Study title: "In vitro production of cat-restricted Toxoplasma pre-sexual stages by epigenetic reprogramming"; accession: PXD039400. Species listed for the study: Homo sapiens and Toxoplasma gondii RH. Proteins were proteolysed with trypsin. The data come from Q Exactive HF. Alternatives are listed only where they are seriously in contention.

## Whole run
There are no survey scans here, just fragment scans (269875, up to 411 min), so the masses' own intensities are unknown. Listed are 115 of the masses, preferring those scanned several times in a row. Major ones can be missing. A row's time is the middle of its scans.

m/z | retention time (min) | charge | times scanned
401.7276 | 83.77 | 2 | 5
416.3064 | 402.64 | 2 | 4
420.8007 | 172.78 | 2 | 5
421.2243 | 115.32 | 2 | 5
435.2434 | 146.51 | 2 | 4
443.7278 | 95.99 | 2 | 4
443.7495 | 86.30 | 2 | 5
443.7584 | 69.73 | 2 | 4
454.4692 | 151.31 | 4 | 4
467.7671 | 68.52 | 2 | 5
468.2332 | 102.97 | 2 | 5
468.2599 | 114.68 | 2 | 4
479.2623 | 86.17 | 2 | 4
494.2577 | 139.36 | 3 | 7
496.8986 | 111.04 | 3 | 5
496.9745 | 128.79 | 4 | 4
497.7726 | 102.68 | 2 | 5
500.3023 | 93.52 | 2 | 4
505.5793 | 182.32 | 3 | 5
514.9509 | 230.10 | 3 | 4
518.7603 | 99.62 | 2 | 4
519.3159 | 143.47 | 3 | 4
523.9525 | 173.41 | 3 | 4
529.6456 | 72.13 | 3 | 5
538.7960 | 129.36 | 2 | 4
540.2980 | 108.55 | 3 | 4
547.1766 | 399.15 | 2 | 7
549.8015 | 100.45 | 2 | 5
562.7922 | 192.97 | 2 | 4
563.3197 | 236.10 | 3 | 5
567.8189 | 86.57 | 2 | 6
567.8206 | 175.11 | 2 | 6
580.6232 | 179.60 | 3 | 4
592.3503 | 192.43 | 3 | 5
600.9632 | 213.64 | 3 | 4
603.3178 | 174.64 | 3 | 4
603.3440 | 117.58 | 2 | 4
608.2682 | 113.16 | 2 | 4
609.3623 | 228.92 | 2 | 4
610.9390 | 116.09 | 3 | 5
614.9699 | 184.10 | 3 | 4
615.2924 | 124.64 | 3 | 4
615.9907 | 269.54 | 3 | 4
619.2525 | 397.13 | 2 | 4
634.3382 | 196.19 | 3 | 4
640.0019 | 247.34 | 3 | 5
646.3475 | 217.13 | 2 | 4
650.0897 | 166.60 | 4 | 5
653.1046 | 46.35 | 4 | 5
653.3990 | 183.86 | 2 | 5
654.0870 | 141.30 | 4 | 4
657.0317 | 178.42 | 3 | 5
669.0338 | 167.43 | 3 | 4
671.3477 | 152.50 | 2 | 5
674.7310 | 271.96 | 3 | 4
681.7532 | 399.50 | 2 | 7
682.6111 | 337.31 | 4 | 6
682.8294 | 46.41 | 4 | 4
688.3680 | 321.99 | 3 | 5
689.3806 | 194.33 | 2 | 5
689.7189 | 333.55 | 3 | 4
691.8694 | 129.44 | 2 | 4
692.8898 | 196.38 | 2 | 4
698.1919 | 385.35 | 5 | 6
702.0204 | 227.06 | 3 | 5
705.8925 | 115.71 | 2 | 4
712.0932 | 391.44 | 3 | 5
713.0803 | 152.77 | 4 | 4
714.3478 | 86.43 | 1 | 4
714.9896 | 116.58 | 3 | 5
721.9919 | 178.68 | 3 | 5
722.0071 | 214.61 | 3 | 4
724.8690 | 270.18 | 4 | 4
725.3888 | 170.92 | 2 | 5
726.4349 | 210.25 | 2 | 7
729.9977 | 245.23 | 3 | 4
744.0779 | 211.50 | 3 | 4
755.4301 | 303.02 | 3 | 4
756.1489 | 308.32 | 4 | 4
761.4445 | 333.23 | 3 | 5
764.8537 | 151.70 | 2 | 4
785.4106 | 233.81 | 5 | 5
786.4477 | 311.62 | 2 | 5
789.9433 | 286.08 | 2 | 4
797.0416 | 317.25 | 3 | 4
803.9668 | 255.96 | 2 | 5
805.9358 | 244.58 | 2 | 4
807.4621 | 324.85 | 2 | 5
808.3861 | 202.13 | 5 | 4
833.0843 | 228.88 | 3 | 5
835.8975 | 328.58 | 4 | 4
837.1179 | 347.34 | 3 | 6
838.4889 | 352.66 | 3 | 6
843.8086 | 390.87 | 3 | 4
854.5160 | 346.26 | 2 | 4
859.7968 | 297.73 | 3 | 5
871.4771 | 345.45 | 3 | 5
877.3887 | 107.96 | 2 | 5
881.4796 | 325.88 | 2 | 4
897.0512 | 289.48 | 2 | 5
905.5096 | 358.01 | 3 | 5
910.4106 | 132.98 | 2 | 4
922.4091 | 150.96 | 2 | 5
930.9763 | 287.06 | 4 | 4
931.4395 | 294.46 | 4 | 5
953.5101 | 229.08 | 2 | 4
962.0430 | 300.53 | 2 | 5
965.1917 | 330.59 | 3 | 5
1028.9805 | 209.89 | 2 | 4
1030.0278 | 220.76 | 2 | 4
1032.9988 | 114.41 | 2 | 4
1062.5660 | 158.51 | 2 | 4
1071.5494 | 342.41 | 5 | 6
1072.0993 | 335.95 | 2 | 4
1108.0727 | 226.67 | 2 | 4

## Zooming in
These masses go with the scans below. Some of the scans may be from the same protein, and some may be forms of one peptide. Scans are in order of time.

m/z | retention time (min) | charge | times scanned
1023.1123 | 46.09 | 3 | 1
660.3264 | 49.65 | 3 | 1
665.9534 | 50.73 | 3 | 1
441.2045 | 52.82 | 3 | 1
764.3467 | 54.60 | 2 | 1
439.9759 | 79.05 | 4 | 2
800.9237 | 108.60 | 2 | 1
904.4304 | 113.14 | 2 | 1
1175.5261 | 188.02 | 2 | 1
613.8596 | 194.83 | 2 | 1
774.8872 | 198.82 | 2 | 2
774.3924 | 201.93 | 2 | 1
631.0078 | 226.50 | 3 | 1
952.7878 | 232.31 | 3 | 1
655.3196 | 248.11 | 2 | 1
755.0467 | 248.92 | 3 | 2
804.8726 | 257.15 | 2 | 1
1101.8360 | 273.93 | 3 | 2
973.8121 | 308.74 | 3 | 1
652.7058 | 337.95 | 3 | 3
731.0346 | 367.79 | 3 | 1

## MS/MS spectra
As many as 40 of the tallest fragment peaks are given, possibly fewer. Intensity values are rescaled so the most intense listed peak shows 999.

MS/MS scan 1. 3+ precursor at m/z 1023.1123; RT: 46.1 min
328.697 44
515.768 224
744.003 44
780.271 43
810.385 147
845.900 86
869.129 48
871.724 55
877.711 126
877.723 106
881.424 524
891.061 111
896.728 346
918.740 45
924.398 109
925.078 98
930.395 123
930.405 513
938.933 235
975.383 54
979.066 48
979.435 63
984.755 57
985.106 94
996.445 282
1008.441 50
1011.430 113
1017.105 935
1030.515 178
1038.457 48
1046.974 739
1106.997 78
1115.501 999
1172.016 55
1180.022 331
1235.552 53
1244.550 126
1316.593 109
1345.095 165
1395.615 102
Peak assignments:
m/z 1115.501: y22²⁺
m/z 1017.105: prec-H2O³⁺
m/z 1046.974: y21²⁺
m/z 881.424: y18²⁺
m/z 930.405: y19-NH3²⁺
m/z 896.728: y27³⁺
m/z 1180.022: y23²⁺
m/z 996.445: y20²⁺
m/z 938.933: y19²⁺
m/z 515.768: y9²⁺
m/z 1030.515: y9
m/z 810.385: y16²⁺
m/z 845.900: y17²⁺
m/z 1106.997: y22-NH3²⁺
m/z 975.383: b9
m/z 1235.552: y24-NH3²⁺
m/z 1038.457: y21-NH3²⁺
m/z 328.697: y5²⁺
Sequence: DYTGGSQEHTDDAAGSSAATDSSAEERPVR
Match probability: 90%

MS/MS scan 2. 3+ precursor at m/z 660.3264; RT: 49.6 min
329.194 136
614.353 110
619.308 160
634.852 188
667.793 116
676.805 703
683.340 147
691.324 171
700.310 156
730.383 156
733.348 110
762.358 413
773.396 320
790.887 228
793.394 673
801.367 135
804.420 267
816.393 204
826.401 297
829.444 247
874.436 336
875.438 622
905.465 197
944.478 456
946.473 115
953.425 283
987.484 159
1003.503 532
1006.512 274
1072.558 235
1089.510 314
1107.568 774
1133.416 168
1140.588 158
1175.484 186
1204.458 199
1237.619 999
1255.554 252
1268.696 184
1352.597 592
Peak assignments:
m/z 1237.619: y12
m/z 875.438: y8
m/z 1003.503: y10
m/z 762.358: y7
m/z 826.401: y17²⁺
m/z 790.887: y16²⁺
m/z 691.324: y6
m/z 619.308: y12²⁺
m/z 683.340: y14²⁺
m/z 946.473: y9
Sequence: VMPASQGAPHGAIAAESQEK
Match probability: 90%

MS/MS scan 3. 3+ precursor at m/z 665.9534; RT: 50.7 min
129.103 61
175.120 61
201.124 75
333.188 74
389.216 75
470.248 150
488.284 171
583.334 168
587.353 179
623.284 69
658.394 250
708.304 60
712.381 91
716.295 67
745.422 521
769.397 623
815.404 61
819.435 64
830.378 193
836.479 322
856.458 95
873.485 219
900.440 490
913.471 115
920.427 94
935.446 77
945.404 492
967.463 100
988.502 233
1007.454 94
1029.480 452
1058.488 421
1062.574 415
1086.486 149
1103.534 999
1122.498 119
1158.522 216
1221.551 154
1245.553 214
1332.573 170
Peak assignments:
m/z 769.397: y7
m/z 900.440: y8
m/z 1029.480: y9
m/z 1158.522: y10
m/z 1245.553: y11
m/z 1332.573: y12
m/z 583.334: y5
m/z 470.248: y4
m/z 712.381: y6
m/z 333.188: y3
m/z 623.284: y11²⁺
m/z 175.120: y1
Sequence: QM(+15.99)ADTTSSEEMGELHTGR
Match probability: 99%
Probable second peptide in the scan: EVDDQSAVVVDR (2+), giving y3 389.216, y4 488.284, y5 587.353, y6 658.394, y7 745.422, y8 873.485, y9 988.502, y10 1103.534

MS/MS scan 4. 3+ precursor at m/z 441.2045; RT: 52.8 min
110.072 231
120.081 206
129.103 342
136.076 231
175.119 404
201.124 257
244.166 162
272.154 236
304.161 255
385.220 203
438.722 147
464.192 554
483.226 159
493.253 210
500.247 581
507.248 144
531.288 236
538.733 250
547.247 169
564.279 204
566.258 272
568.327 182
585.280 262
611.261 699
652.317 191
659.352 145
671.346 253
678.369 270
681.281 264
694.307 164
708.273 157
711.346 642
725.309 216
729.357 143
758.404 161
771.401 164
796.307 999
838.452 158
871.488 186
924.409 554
Peak assignments:
m/z 611.261: y4
m/z 711.346: b6
m/z 500.247: b4
m/z 464.192: y3
m/z 175.119: y1
m/z 201.124: a2
m/z 304.161: y2
m/z 538.733: y8-NH3²⁺
m/z 725.309: y5
m/z 120.081: imm(F)
m/z 385.220: b3
m/z 547.247: y8²⁺
m/z 708.273: y5-NH3
Sequence: DIRDPNFC(+57.02)ER
Match probability: 99%

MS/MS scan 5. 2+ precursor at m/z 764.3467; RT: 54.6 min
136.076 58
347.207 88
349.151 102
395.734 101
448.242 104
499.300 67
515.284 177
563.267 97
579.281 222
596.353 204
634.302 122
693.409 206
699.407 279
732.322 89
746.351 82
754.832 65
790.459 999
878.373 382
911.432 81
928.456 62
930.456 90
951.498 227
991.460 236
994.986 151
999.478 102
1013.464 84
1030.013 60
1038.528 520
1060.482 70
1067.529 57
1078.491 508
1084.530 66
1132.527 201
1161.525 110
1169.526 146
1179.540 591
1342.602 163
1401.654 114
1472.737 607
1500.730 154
Peak assignments:
m/z 1179.540: y11
m/z 1078.491: y10
m/z 878.373: y8
m/z 991.460: y9
m/z 1342.602: y12
m/z 634.302: y6
m/z 1161.525: y11-H2O
m/z 448.242: y4
m/z 349.151: b3
m/z 563.267: y5
m/z 1060.482: y10-H2O
m/z 136.076: imm(Y)
Sequence: NAYTSLDEADAETK
Match probability: 99%

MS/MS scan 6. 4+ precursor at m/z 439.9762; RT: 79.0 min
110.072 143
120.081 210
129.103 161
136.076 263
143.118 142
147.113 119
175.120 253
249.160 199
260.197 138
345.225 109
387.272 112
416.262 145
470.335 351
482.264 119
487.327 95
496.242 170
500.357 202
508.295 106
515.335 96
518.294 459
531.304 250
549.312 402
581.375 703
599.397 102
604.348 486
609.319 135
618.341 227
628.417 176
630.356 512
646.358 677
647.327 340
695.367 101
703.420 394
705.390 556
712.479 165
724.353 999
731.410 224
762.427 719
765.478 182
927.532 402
Peak assignments:
m/z 136.076: imm(Y)
m/z 175.120: y1
m/z 500.357: y4
m/z 765.478: y6
m/z 628.417: y5
m/z 110.072: imm(H)
m/z 387.272: y3
Sequence: TDTTHC(+57.02)LYHQLVLR
Match probability: 90%

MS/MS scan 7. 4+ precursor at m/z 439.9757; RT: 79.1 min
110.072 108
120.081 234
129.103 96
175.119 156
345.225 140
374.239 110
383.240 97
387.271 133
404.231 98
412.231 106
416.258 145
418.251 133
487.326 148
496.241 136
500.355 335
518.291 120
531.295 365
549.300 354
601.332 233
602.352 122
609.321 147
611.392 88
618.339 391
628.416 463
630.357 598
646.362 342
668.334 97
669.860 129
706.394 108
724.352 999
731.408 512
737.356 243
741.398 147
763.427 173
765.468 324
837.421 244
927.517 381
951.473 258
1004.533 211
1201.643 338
Same precursor as scan 6 and at about the same time. Shared peaks include that scan's y1, y3, y4, y5 and y6.
Peak assignments:
m/z 628.416: y5
m/z 1201.643: y9
m/z 500.355: y4
m/z 765.468: y6
m/z 601.332: y9²⁺
m/z 175.119: y1
m/z 387.271: y3
m/z 669.860: y10²⁺
m/z 110.072: imm(H)
m/z 383.240: y6²⁺
m/z 611.392: y5-NH3
Sequence: TDTTHC(+57.02)LYHQLVLR
Match probability: 99%

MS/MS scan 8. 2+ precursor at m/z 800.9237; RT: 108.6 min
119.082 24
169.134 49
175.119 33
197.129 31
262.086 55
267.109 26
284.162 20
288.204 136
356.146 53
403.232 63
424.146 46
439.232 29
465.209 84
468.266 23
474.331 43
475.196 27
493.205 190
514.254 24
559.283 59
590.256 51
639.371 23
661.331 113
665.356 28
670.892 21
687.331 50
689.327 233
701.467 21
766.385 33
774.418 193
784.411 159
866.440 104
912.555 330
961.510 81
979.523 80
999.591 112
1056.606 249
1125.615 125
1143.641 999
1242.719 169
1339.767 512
Peak assignments:
m/z 1143.641: y11
m/z 1339.767: y13
m/z 912.555: y8
m/z 1056.606: y10
m/z 1242.719: y12
m/z 999.591: y9
m/z 262.086: b2
m/z 169.134: int PV-CO
m/z 474.331: y4
m/z 197.129: int PV
m/z 439.232: int PNNL
m/z 701.467: y6
m/z 284.162: int PVS
Sequence: TC(+57.02)PVSGSPNNLLTLK
Match probability: 99%

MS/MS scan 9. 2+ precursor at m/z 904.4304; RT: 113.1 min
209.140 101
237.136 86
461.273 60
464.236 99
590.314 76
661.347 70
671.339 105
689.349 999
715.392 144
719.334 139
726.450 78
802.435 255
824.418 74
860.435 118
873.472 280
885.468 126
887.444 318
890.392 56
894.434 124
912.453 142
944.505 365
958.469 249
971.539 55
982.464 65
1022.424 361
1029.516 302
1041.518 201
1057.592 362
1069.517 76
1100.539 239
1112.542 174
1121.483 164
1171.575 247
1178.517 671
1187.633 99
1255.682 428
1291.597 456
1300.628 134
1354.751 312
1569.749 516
Peak assignments:
m/z 1178.517: y12
m/z 1291.597: y13
m/z 1022.424: y10
m/z 1121.483: y11
m/z 719.334: y7
Sequence: TASGTVIGVGMDSLGDDGR
Match probability: 90%
Probable second peptide in the scan: HVSIQEAESYAESVGAK (2+), giving b2 237.136, y5 461.273, y6 590.314, y8 824.418, b8 894.434

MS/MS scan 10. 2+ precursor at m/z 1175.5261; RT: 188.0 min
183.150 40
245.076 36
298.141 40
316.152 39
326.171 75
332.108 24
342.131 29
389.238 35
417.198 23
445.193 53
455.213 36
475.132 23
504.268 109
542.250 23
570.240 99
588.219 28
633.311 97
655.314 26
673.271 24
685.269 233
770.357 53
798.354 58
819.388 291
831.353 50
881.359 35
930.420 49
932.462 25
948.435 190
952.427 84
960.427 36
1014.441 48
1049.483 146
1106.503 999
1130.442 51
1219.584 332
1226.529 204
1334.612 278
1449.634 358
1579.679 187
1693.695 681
Peak assignments:
m/z 1106.503: y9
m/z 1693.695: y14
m/z 1449.634: y12
m/z 1219.584: y10
m/z 819.388: y6
m/z 1334.612: y11
m/z 685.269: int PIDEDD
m/z 948.435: y7
m/z 1049.483: y8
m/z 504.268: y4
m/z 570.240: int PIDED
m/z 633.311: y5
m/z 952.427: y16²⁺
m/z 326.171: int PID
m/z 445.193: b4
m/z 770.357: b7
m/z 930.420: y7-H2O
m/z 1014.441: b9
m/z 298.141: b3-H2O
m/z 316.152: b3
m/z 245.076: int DE
m/z 455.213: int DEPI
m/z 389.238: y3
m/z 342.131: int DEP
m/z 332.108: int SDE
m/z 475.132: int DEDD
m/z 417.198: a4
m/z 542.250: b5
Sequence: LSDEPIDEDDIGTEWEDLEK isolated at M+2
Match probability: 99%

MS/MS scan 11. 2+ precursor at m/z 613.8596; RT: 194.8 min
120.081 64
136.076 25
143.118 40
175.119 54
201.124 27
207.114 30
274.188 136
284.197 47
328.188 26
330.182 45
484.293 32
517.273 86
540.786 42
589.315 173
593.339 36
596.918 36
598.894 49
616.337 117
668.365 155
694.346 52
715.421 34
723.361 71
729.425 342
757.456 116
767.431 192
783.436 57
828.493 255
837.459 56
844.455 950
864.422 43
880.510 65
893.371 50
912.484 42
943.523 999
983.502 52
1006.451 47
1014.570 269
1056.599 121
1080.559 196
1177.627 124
Peak assignments:
m/z 943.523: y8
m/z 844.455: y7
m/z 729.425: y6
m/z 274.188: y2
m/z 1056.599: y9
m/z 616.337: y5
m/z 517.273: y4
m/z 175.119: y1
m/z 284.197: b3
m/z 143.118: a2
m/z 328.188: int IVD
Sequence: GLIVDIVQDVR
Match probability: 99%

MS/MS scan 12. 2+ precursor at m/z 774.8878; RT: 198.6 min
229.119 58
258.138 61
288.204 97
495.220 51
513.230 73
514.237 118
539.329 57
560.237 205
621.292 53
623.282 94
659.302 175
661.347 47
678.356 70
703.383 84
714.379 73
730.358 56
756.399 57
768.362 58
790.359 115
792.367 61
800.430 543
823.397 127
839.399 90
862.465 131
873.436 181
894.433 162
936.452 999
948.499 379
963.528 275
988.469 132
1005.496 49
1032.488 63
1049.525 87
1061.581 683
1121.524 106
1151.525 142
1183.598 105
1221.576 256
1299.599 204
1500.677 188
Peak assignments:
m/z 936.452: y8
m/z 1221.576: y11
m/z 560.237: int PAFED
m/z 659.302: int PAFEDV
m/z 839.399: y7
m/z 768.362: y6
m/z 229.119: b2
m/z 621.292: y5
Sequence: IDVN(+0.98)GIPAFEDVMK
Match probability: 90%

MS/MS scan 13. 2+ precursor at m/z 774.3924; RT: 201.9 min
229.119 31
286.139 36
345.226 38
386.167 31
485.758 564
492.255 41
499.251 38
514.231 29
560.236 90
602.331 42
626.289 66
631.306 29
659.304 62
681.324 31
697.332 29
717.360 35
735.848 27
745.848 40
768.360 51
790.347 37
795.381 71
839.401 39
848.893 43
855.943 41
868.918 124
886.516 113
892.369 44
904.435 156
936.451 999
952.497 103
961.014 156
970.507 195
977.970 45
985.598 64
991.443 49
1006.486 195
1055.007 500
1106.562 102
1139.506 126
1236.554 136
Relative to scan 12, the neutral mass is about 0.99 Da lighter. The peaks in common include scan 12's b2, y6, y7 and y8.
Peak assignments:
m/z 936.451: y8
m/z 1106.562: y10
m/z 560.236: int PAFED
m/z 659.304: int PAFEDV
m/z 768.360: y6
m/z 492.255: y4
m/z 839.401: y7
m/z 499.251: b5
m/z 229.119: b2
m/z 386.167: int DVNG
Sequence: IDVNGIPAFEDVMK
Match probability: 99%

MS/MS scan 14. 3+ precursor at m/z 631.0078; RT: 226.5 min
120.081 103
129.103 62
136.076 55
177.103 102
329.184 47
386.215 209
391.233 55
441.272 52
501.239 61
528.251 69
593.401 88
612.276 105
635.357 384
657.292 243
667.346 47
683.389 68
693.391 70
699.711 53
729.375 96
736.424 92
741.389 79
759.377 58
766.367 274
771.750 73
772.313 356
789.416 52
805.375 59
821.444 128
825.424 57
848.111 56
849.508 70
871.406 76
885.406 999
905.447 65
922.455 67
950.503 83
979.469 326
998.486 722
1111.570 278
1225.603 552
Peak assignments:
m/z 979.469: y9
m/z 766.367: y6
m/z 120.081: imm(F)
m/z 922.455: y8
m/z 129.103: y1-H2O
m/z 441.272: b4
Sequence: LIDVLVTSAGGVEEDFVK
Match probability: 60%
Probable second peptide in the scan: GFDQTINLILDESHER (3+), giving y4 528.251, y5 657.292, y7 885.406, y8 998.486, y9 1111.570

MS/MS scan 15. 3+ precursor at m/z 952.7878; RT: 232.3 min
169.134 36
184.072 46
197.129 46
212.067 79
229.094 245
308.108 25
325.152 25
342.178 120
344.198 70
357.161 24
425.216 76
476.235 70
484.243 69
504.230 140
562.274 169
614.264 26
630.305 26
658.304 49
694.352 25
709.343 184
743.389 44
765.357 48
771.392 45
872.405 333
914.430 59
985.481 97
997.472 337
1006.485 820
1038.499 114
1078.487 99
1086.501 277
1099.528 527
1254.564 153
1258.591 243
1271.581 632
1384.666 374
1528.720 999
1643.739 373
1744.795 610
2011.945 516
Peak assignments:
m/z 1528.720: y13
m/z 1006.485: y18²⁺
m/z 1271.581: y10
m/z 1744.795: y15
m/z 1099.528: y8
m/z 2011.945: y18
m/z 1384.666: y11
m/z 1643.739: y14
m/z 997.472: y18-H2O²⁺
m/z 872.405: y6
m/z 1086.501: y19²⁺
m/z 229.094: b2
m/z 709.343: y5
m/z 562.274: y4
m/z 1254.564: y10-NH3
m/z 504.230: int PVFC(+57.02)
m/z 342.178: b3
m/z 985.481: y7
m/z 212.067: b2-NH3
m/z 425.216: y3
m/z 344.198: int PVF
m/z 484.243: y7-H2O²⁺
m/z 658.304: int PVFC(+57.02)PG
m/z 197.129: int PV
m/z 169.134: int PV-CO
m/z 325.152: b3-NH3
m/z 308.108: int FC(+57.02)
Sequence: NNIPVFC(+57.02)PGLTDGSLGDNLYFHSYR
Match probability: 99%

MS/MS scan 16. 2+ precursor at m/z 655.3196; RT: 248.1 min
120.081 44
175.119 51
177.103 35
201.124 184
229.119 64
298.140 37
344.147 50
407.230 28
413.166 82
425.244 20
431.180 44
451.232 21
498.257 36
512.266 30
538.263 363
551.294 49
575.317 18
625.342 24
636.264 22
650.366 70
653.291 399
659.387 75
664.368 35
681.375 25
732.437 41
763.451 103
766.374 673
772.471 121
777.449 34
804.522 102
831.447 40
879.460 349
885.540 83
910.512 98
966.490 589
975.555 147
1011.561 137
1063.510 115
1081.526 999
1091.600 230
Peak assignments:
m/z 1081.526: y9
m/z 766.374: y6
m/z 966.490: y8
m/z 653.291: y5
m/z 538.263: y4
m/z 879.460: y7
m/z 201.124: a2
m/z 1063.510: y9-H2O
m/z 413.166: b4-H2O
m/z 229.119: b2
m/z 175.119: y1
m/z 344.147: b3
m/z 431.180: b4
m/z 120.081: imm(F)
m/z 636.264: y5-NH3
m/z 451.232: y3
Sequence: DLDSLLDSFER
Match probability: 99%

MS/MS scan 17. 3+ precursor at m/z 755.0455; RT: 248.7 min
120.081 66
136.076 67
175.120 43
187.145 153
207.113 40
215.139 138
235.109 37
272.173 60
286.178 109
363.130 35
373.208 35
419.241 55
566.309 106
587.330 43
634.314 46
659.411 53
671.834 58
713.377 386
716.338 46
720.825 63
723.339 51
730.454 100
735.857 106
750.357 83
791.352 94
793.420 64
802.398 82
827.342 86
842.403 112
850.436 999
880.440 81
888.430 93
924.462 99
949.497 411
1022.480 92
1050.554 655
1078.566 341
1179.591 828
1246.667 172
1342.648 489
Peak assignments:
m/z 850.436: y6
m/z 1179.591: y9
m/z 1050.554: y8
m/z 1342.648: y10
m/z 949.497: y7
m/z 713.377: y5
m/z 187.145: a2
m/z 215.139: b2
m/z 842.403: y14-H2O²⁺
m/z 286.178: b3
m/z 566.309: y4
m/z 136.076: imm(Y)
m/z 120.081: imm(F)
m/z 272.173: y2
m/z 671.834: y10²⁺
m/z 419.241: y3
m/z 175.120: y1
m/z 207.113: int AY-CO
m/z 235.109: int AY
Sequence: TLAYLSTGNYETVHFFFPR
Match probability: 99%

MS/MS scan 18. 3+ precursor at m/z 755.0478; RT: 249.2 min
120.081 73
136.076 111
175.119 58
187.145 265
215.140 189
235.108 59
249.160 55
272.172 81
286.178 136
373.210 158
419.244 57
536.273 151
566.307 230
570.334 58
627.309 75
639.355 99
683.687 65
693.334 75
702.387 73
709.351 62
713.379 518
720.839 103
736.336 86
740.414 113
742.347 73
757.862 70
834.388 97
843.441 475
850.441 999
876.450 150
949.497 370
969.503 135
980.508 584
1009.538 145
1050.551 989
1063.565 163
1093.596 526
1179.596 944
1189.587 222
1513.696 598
Same precursor as scan 17. The peaks in common include scan 17's y2, y3, y4, y5, y6, y7, y8 and y9.
Peak assignments:
m/z 850.441: y6
m/z 1050.551: y8
m/z 1179.596: y9
m/z 1513.696: y12
m/z 713.379: y5
m/z 949.497: y7
m/z 187.145: a2
m/z 566.307: y4
m/z 215.140: b2
m/z 286.178: b3
m/z 136.076: imm(Y)
m/z 272.172: y2
m/z 120.081: imm(F)
m/z 235.108: int AY
m/z 175.119: y1
m/z 419.244: y3
Sequence: TLAYLSTGNYETVHFFFPR
Match probability: 99%

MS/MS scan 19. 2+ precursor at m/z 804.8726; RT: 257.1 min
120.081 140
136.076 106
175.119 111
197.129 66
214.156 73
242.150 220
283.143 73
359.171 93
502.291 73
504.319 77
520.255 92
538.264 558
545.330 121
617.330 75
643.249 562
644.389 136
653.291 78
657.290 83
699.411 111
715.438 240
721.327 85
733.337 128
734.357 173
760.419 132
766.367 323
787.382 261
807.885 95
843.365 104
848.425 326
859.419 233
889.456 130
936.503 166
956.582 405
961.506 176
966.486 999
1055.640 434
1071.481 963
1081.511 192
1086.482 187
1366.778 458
Relative to scan 16, the neutral mass is about 299.11 Da heavier. The peaks in common include that scan's y1, y4, y5, y6, y8 and y9. Shifted by that mass: that scan's b3 to 643.249 (b5 here).
Peak assignments:
m/z 966.486: y8
m/z 1071.481: b9
m/z 643.249: b5
m/z 538.264: y4
m/z 766.367: y6
m/z 1081.511: y9
m/z 120.081: imm(F)
m/z 175.119: y1
m/z 843.365: b7
m/z 520.255: y4-H2O
m/z 653.291: y5
Sequence: C(+39.99)RDLDSLLDSFER
Match probability: 70%

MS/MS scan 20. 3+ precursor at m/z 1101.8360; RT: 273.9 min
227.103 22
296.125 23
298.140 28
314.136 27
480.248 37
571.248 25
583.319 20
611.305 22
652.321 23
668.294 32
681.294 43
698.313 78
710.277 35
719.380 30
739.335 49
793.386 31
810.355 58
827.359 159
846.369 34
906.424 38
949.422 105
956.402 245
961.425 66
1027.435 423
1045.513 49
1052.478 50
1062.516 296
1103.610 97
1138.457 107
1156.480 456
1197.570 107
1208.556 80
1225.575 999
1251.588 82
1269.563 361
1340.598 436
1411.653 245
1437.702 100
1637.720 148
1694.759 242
Peak assignments:
m/z 1225.575: b10
m/z 1156.480: y9
m/z 1340.598: y11
m/z 1027.435: y8
m/z 1269.563: y10
m/z 1062.516: b9
m/z 1411.653: y12
m/z 956.402: y7
m/z 1694.759: y15
m/z 827.359: y6
m/z 1637.720: y14
m/z 1138.457: y9-H2O
m/z 949.422: b8
m/z 1208.556: b10-NH3
m/z 698.313: y5
m/z 810.355: y14-H2O²⁺
m/z 681.294: y5-NH3
m/z 480.248: y4
m/z 719.380: b6
m/z 298.140: int PEA
m/z 314.136: b3-NH3
m/z 611.305: int PEAALE
m/z 227.103: int PE
Sequence: KSDLFQDDLYPDTAGPEAALEAEEW(+31.99)FEGK
Match probability: 90%

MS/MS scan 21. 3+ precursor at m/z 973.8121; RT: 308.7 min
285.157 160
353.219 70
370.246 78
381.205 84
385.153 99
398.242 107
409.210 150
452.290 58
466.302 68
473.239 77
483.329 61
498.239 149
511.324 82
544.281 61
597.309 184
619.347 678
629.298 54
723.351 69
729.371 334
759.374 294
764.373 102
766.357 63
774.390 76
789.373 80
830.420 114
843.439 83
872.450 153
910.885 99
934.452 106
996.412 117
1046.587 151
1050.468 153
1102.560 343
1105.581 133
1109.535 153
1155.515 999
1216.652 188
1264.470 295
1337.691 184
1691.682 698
Peak assignments:
m/z 1155.515: y18²⁺
m/z 619.347: y5
m/z 285.157: b3
m/z 409.210: y3
m/z 398.242: b4
m/z 511.324: b5
m/z 370.246: a4
m/z 473.239: int PIFD
m/z 483.329: a5
m/z 452.290: int IQPI
Sequence: IGNLLVPNSNYC(+57.02)HFEDWIQPIFDK
Match probability: 90%

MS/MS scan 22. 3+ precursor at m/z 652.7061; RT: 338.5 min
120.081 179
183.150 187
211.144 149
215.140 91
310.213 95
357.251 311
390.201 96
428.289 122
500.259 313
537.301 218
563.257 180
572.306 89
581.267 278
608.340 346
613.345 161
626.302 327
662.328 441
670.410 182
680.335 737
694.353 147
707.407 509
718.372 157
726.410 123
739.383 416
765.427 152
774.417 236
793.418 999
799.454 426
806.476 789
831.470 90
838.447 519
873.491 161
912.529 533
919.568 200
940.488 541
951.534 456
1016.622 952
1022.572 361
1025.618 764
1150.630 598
Peak assignments:
m/z 793.418: b8
m/z 1016.622: y10
m/z 806.476: y8
m/z 680.335: b7
m/z 1150.630: b11
m/z 940.488: b9
m/z 707.407: y7
m/z 662.328: b7-H2O
m/z 608.340: y6
m/z 581.267: b6
m/z 537.301: y5
m/z 919.568: y9
m/z 183.150: int PL-CO
m/z 563.257: b6-H2O
m/z 120.081: imm(F)
m/z 765.427: a8
m/z 211.144: int PL
m/z 310.213: int PLV
Sequence: VHGDATVLFPLVVAATFAK
Match probability: 99%

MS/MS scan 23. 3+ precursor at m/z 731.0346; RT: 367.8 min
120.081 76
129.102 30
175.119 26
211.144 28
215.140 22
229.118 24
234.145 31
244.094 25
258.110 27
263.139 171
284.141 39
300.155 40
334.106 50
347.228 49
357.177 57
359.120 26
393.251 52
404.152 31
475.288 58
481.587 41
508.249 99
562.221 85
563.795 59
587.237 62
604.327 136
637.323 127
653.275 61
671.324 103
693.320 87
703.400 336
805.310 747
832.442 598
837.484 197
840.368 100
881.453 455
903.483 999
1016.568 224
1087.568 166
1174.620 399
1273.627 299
Peak assignments:
m/z 903.483: y8
m/z 805.310: b7
m/z 832.442: y7
m/z 1174.620: y11
m/z 703.400: y6
m/z 1016.568: y9
m/z 604.327: y5
m/z 562.221: b5
m/z 475.288: y4
m/z 357.177: int LDQ
m/z 334.106: b3
m/z 347.228: y3
m/z 300.155: int AEV
m/z 234.145: y2
m/z 129.102: y1-H2O
m/z 258.110: int EQ
m/z 359.120: int DQD
m/z 244.094: int DQ
m/z 229.118: int DL
Sequence: AM(+15.99)DLDQDVLSALAEVEQLSK
Match probability: 99%

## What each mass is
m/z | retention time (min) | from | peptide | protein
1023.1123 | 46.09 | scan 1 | DYTGGSQEHTDDAAGSSAATDSSAEERPVR | Tsp1 domain TSP12 (Precursor),related protein (A0A7J6KB72)
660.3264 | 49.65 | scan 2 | VMPASQGAPHGAIAAESQEK | deoxyhypusine synthase (B6KM84)
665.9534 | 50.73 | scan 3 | QM(+15.99)ADTTSSEEMGELHTGR | Tsp1 domain TSP12 (Precursor),related protein (A0A7J6KB72)
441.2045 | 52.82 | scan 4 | DIRDPNFC(+57.02)ER | LAMB1
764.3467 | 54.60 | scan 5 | NAYTSLDEADAETK | Transmembrane protein (A0A125YW27)
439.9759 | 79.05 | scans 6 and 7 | TDTTHC(+57.02)LYHQLVLR | Transmembrane protein (A0A125YW27)
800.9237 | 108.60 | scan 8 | TC(+57.02)PVSGSPNNLLTLK | Transmembrane protein (A0A125YW27)
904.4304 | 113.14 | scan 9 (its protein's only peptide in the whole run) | TASGTVIGVGMDSLGDDGR | methylated diphthine methylhydrolase (V4YTM7) (rests on one peptide)
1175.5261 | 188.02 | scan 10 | LSDEPIDEDDIGTEWEDLEK isolated at M+2 | deoxyhypusine synthase (B6KM84)
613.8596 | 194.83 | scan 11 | GLIVDIVQDVR | deoxyhypusine synthase (B6KM84)
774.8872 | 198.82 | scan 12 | IDVN(+0.98)GIPAFEDVMK | Tsp1 domain TSP12 (Precursor),related protein (A0A7J6KB72)
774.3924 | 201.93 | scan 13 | IDVNGIPAFEDVMK | Tsp1 domain TSP12 (Precursor),related protein (A0A7J6KB72)
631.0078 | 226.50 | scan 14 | LIDVLVTSAGGVEEDFVK (uncertain) | deoxyhypusine synthase (B6KM84), if the peptide is right
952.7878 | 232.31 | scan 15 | NNIPVFC(+57.02)PGLTDGSLGDNLYFHSYR | deoxyhypusine synthase (B6KM84)
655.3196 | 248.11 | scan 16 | DLDSLLDSFER | deoxyhypusine synthase (B6KM84)
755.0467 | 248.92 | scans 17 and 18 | TLAYLSTGNYETVHFFFPR | Transmembrane protein (A0A125YW27)
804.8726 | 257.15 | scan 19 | C(+39.99)RDLDSLLDSFER (uncertain) | deoxyhypusine synthase (B6KM84), if the peptide is right
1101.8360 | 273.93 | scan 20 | KSDLFQDDLYPDTAGPEAALEAEEW(+31.99)FEGK | CORO1C
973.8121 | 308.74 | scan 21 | IGNLLVPNSNYC(+57.02)HFEDWIQPIFDK | deoxyhypusine synthase (B6KM84)
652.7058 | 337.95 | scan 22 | VHGDATVLFPLVVAATFAK | deoxyhypusine synthase (B6KM84)
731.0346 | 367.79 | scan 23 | AM(+15.99)DLDQDVLSALAEVEQLSK | LAMB1

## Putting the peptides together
- Scans 1, 3, 12 and 13: 3 peptides of Tsp1 domain TSP12 (Precursor),related protein (TGRH88_010100, A0A7J6KB72, Toxoplasma gondii). These scans cover residues 1225-1286 of its 1329 residues.
- Scans 2, 10, 11, 15, 16, 21 and 22: 7 peptides of deoxyhypusine synthase (BN1205_061760, B6KM84, Toxoplasma gondii). These scans cover residues 13-32, 117-127, 150-169, 244-267, 318-342, 345-355 and 430-448 of its 457 residues. Scans 14 and 19 may belong here too.
- Scans 4 and 23: 2 peptides of Laminin subunit beta-1 (LAMB1, P07942, Homo sapiens). These scans cover residues 388-397 and 1444-1463 of its 1786 residues.
- Scans 5, 6, 7, 8, 17 and 18: 4 peptides of Transmembrane protein (BN1205_073300, A0A125YW27, Toxoplasma gondii). These scans cover residues 291-305, 329-347, 402-415 and 420-433 of its 462 residues.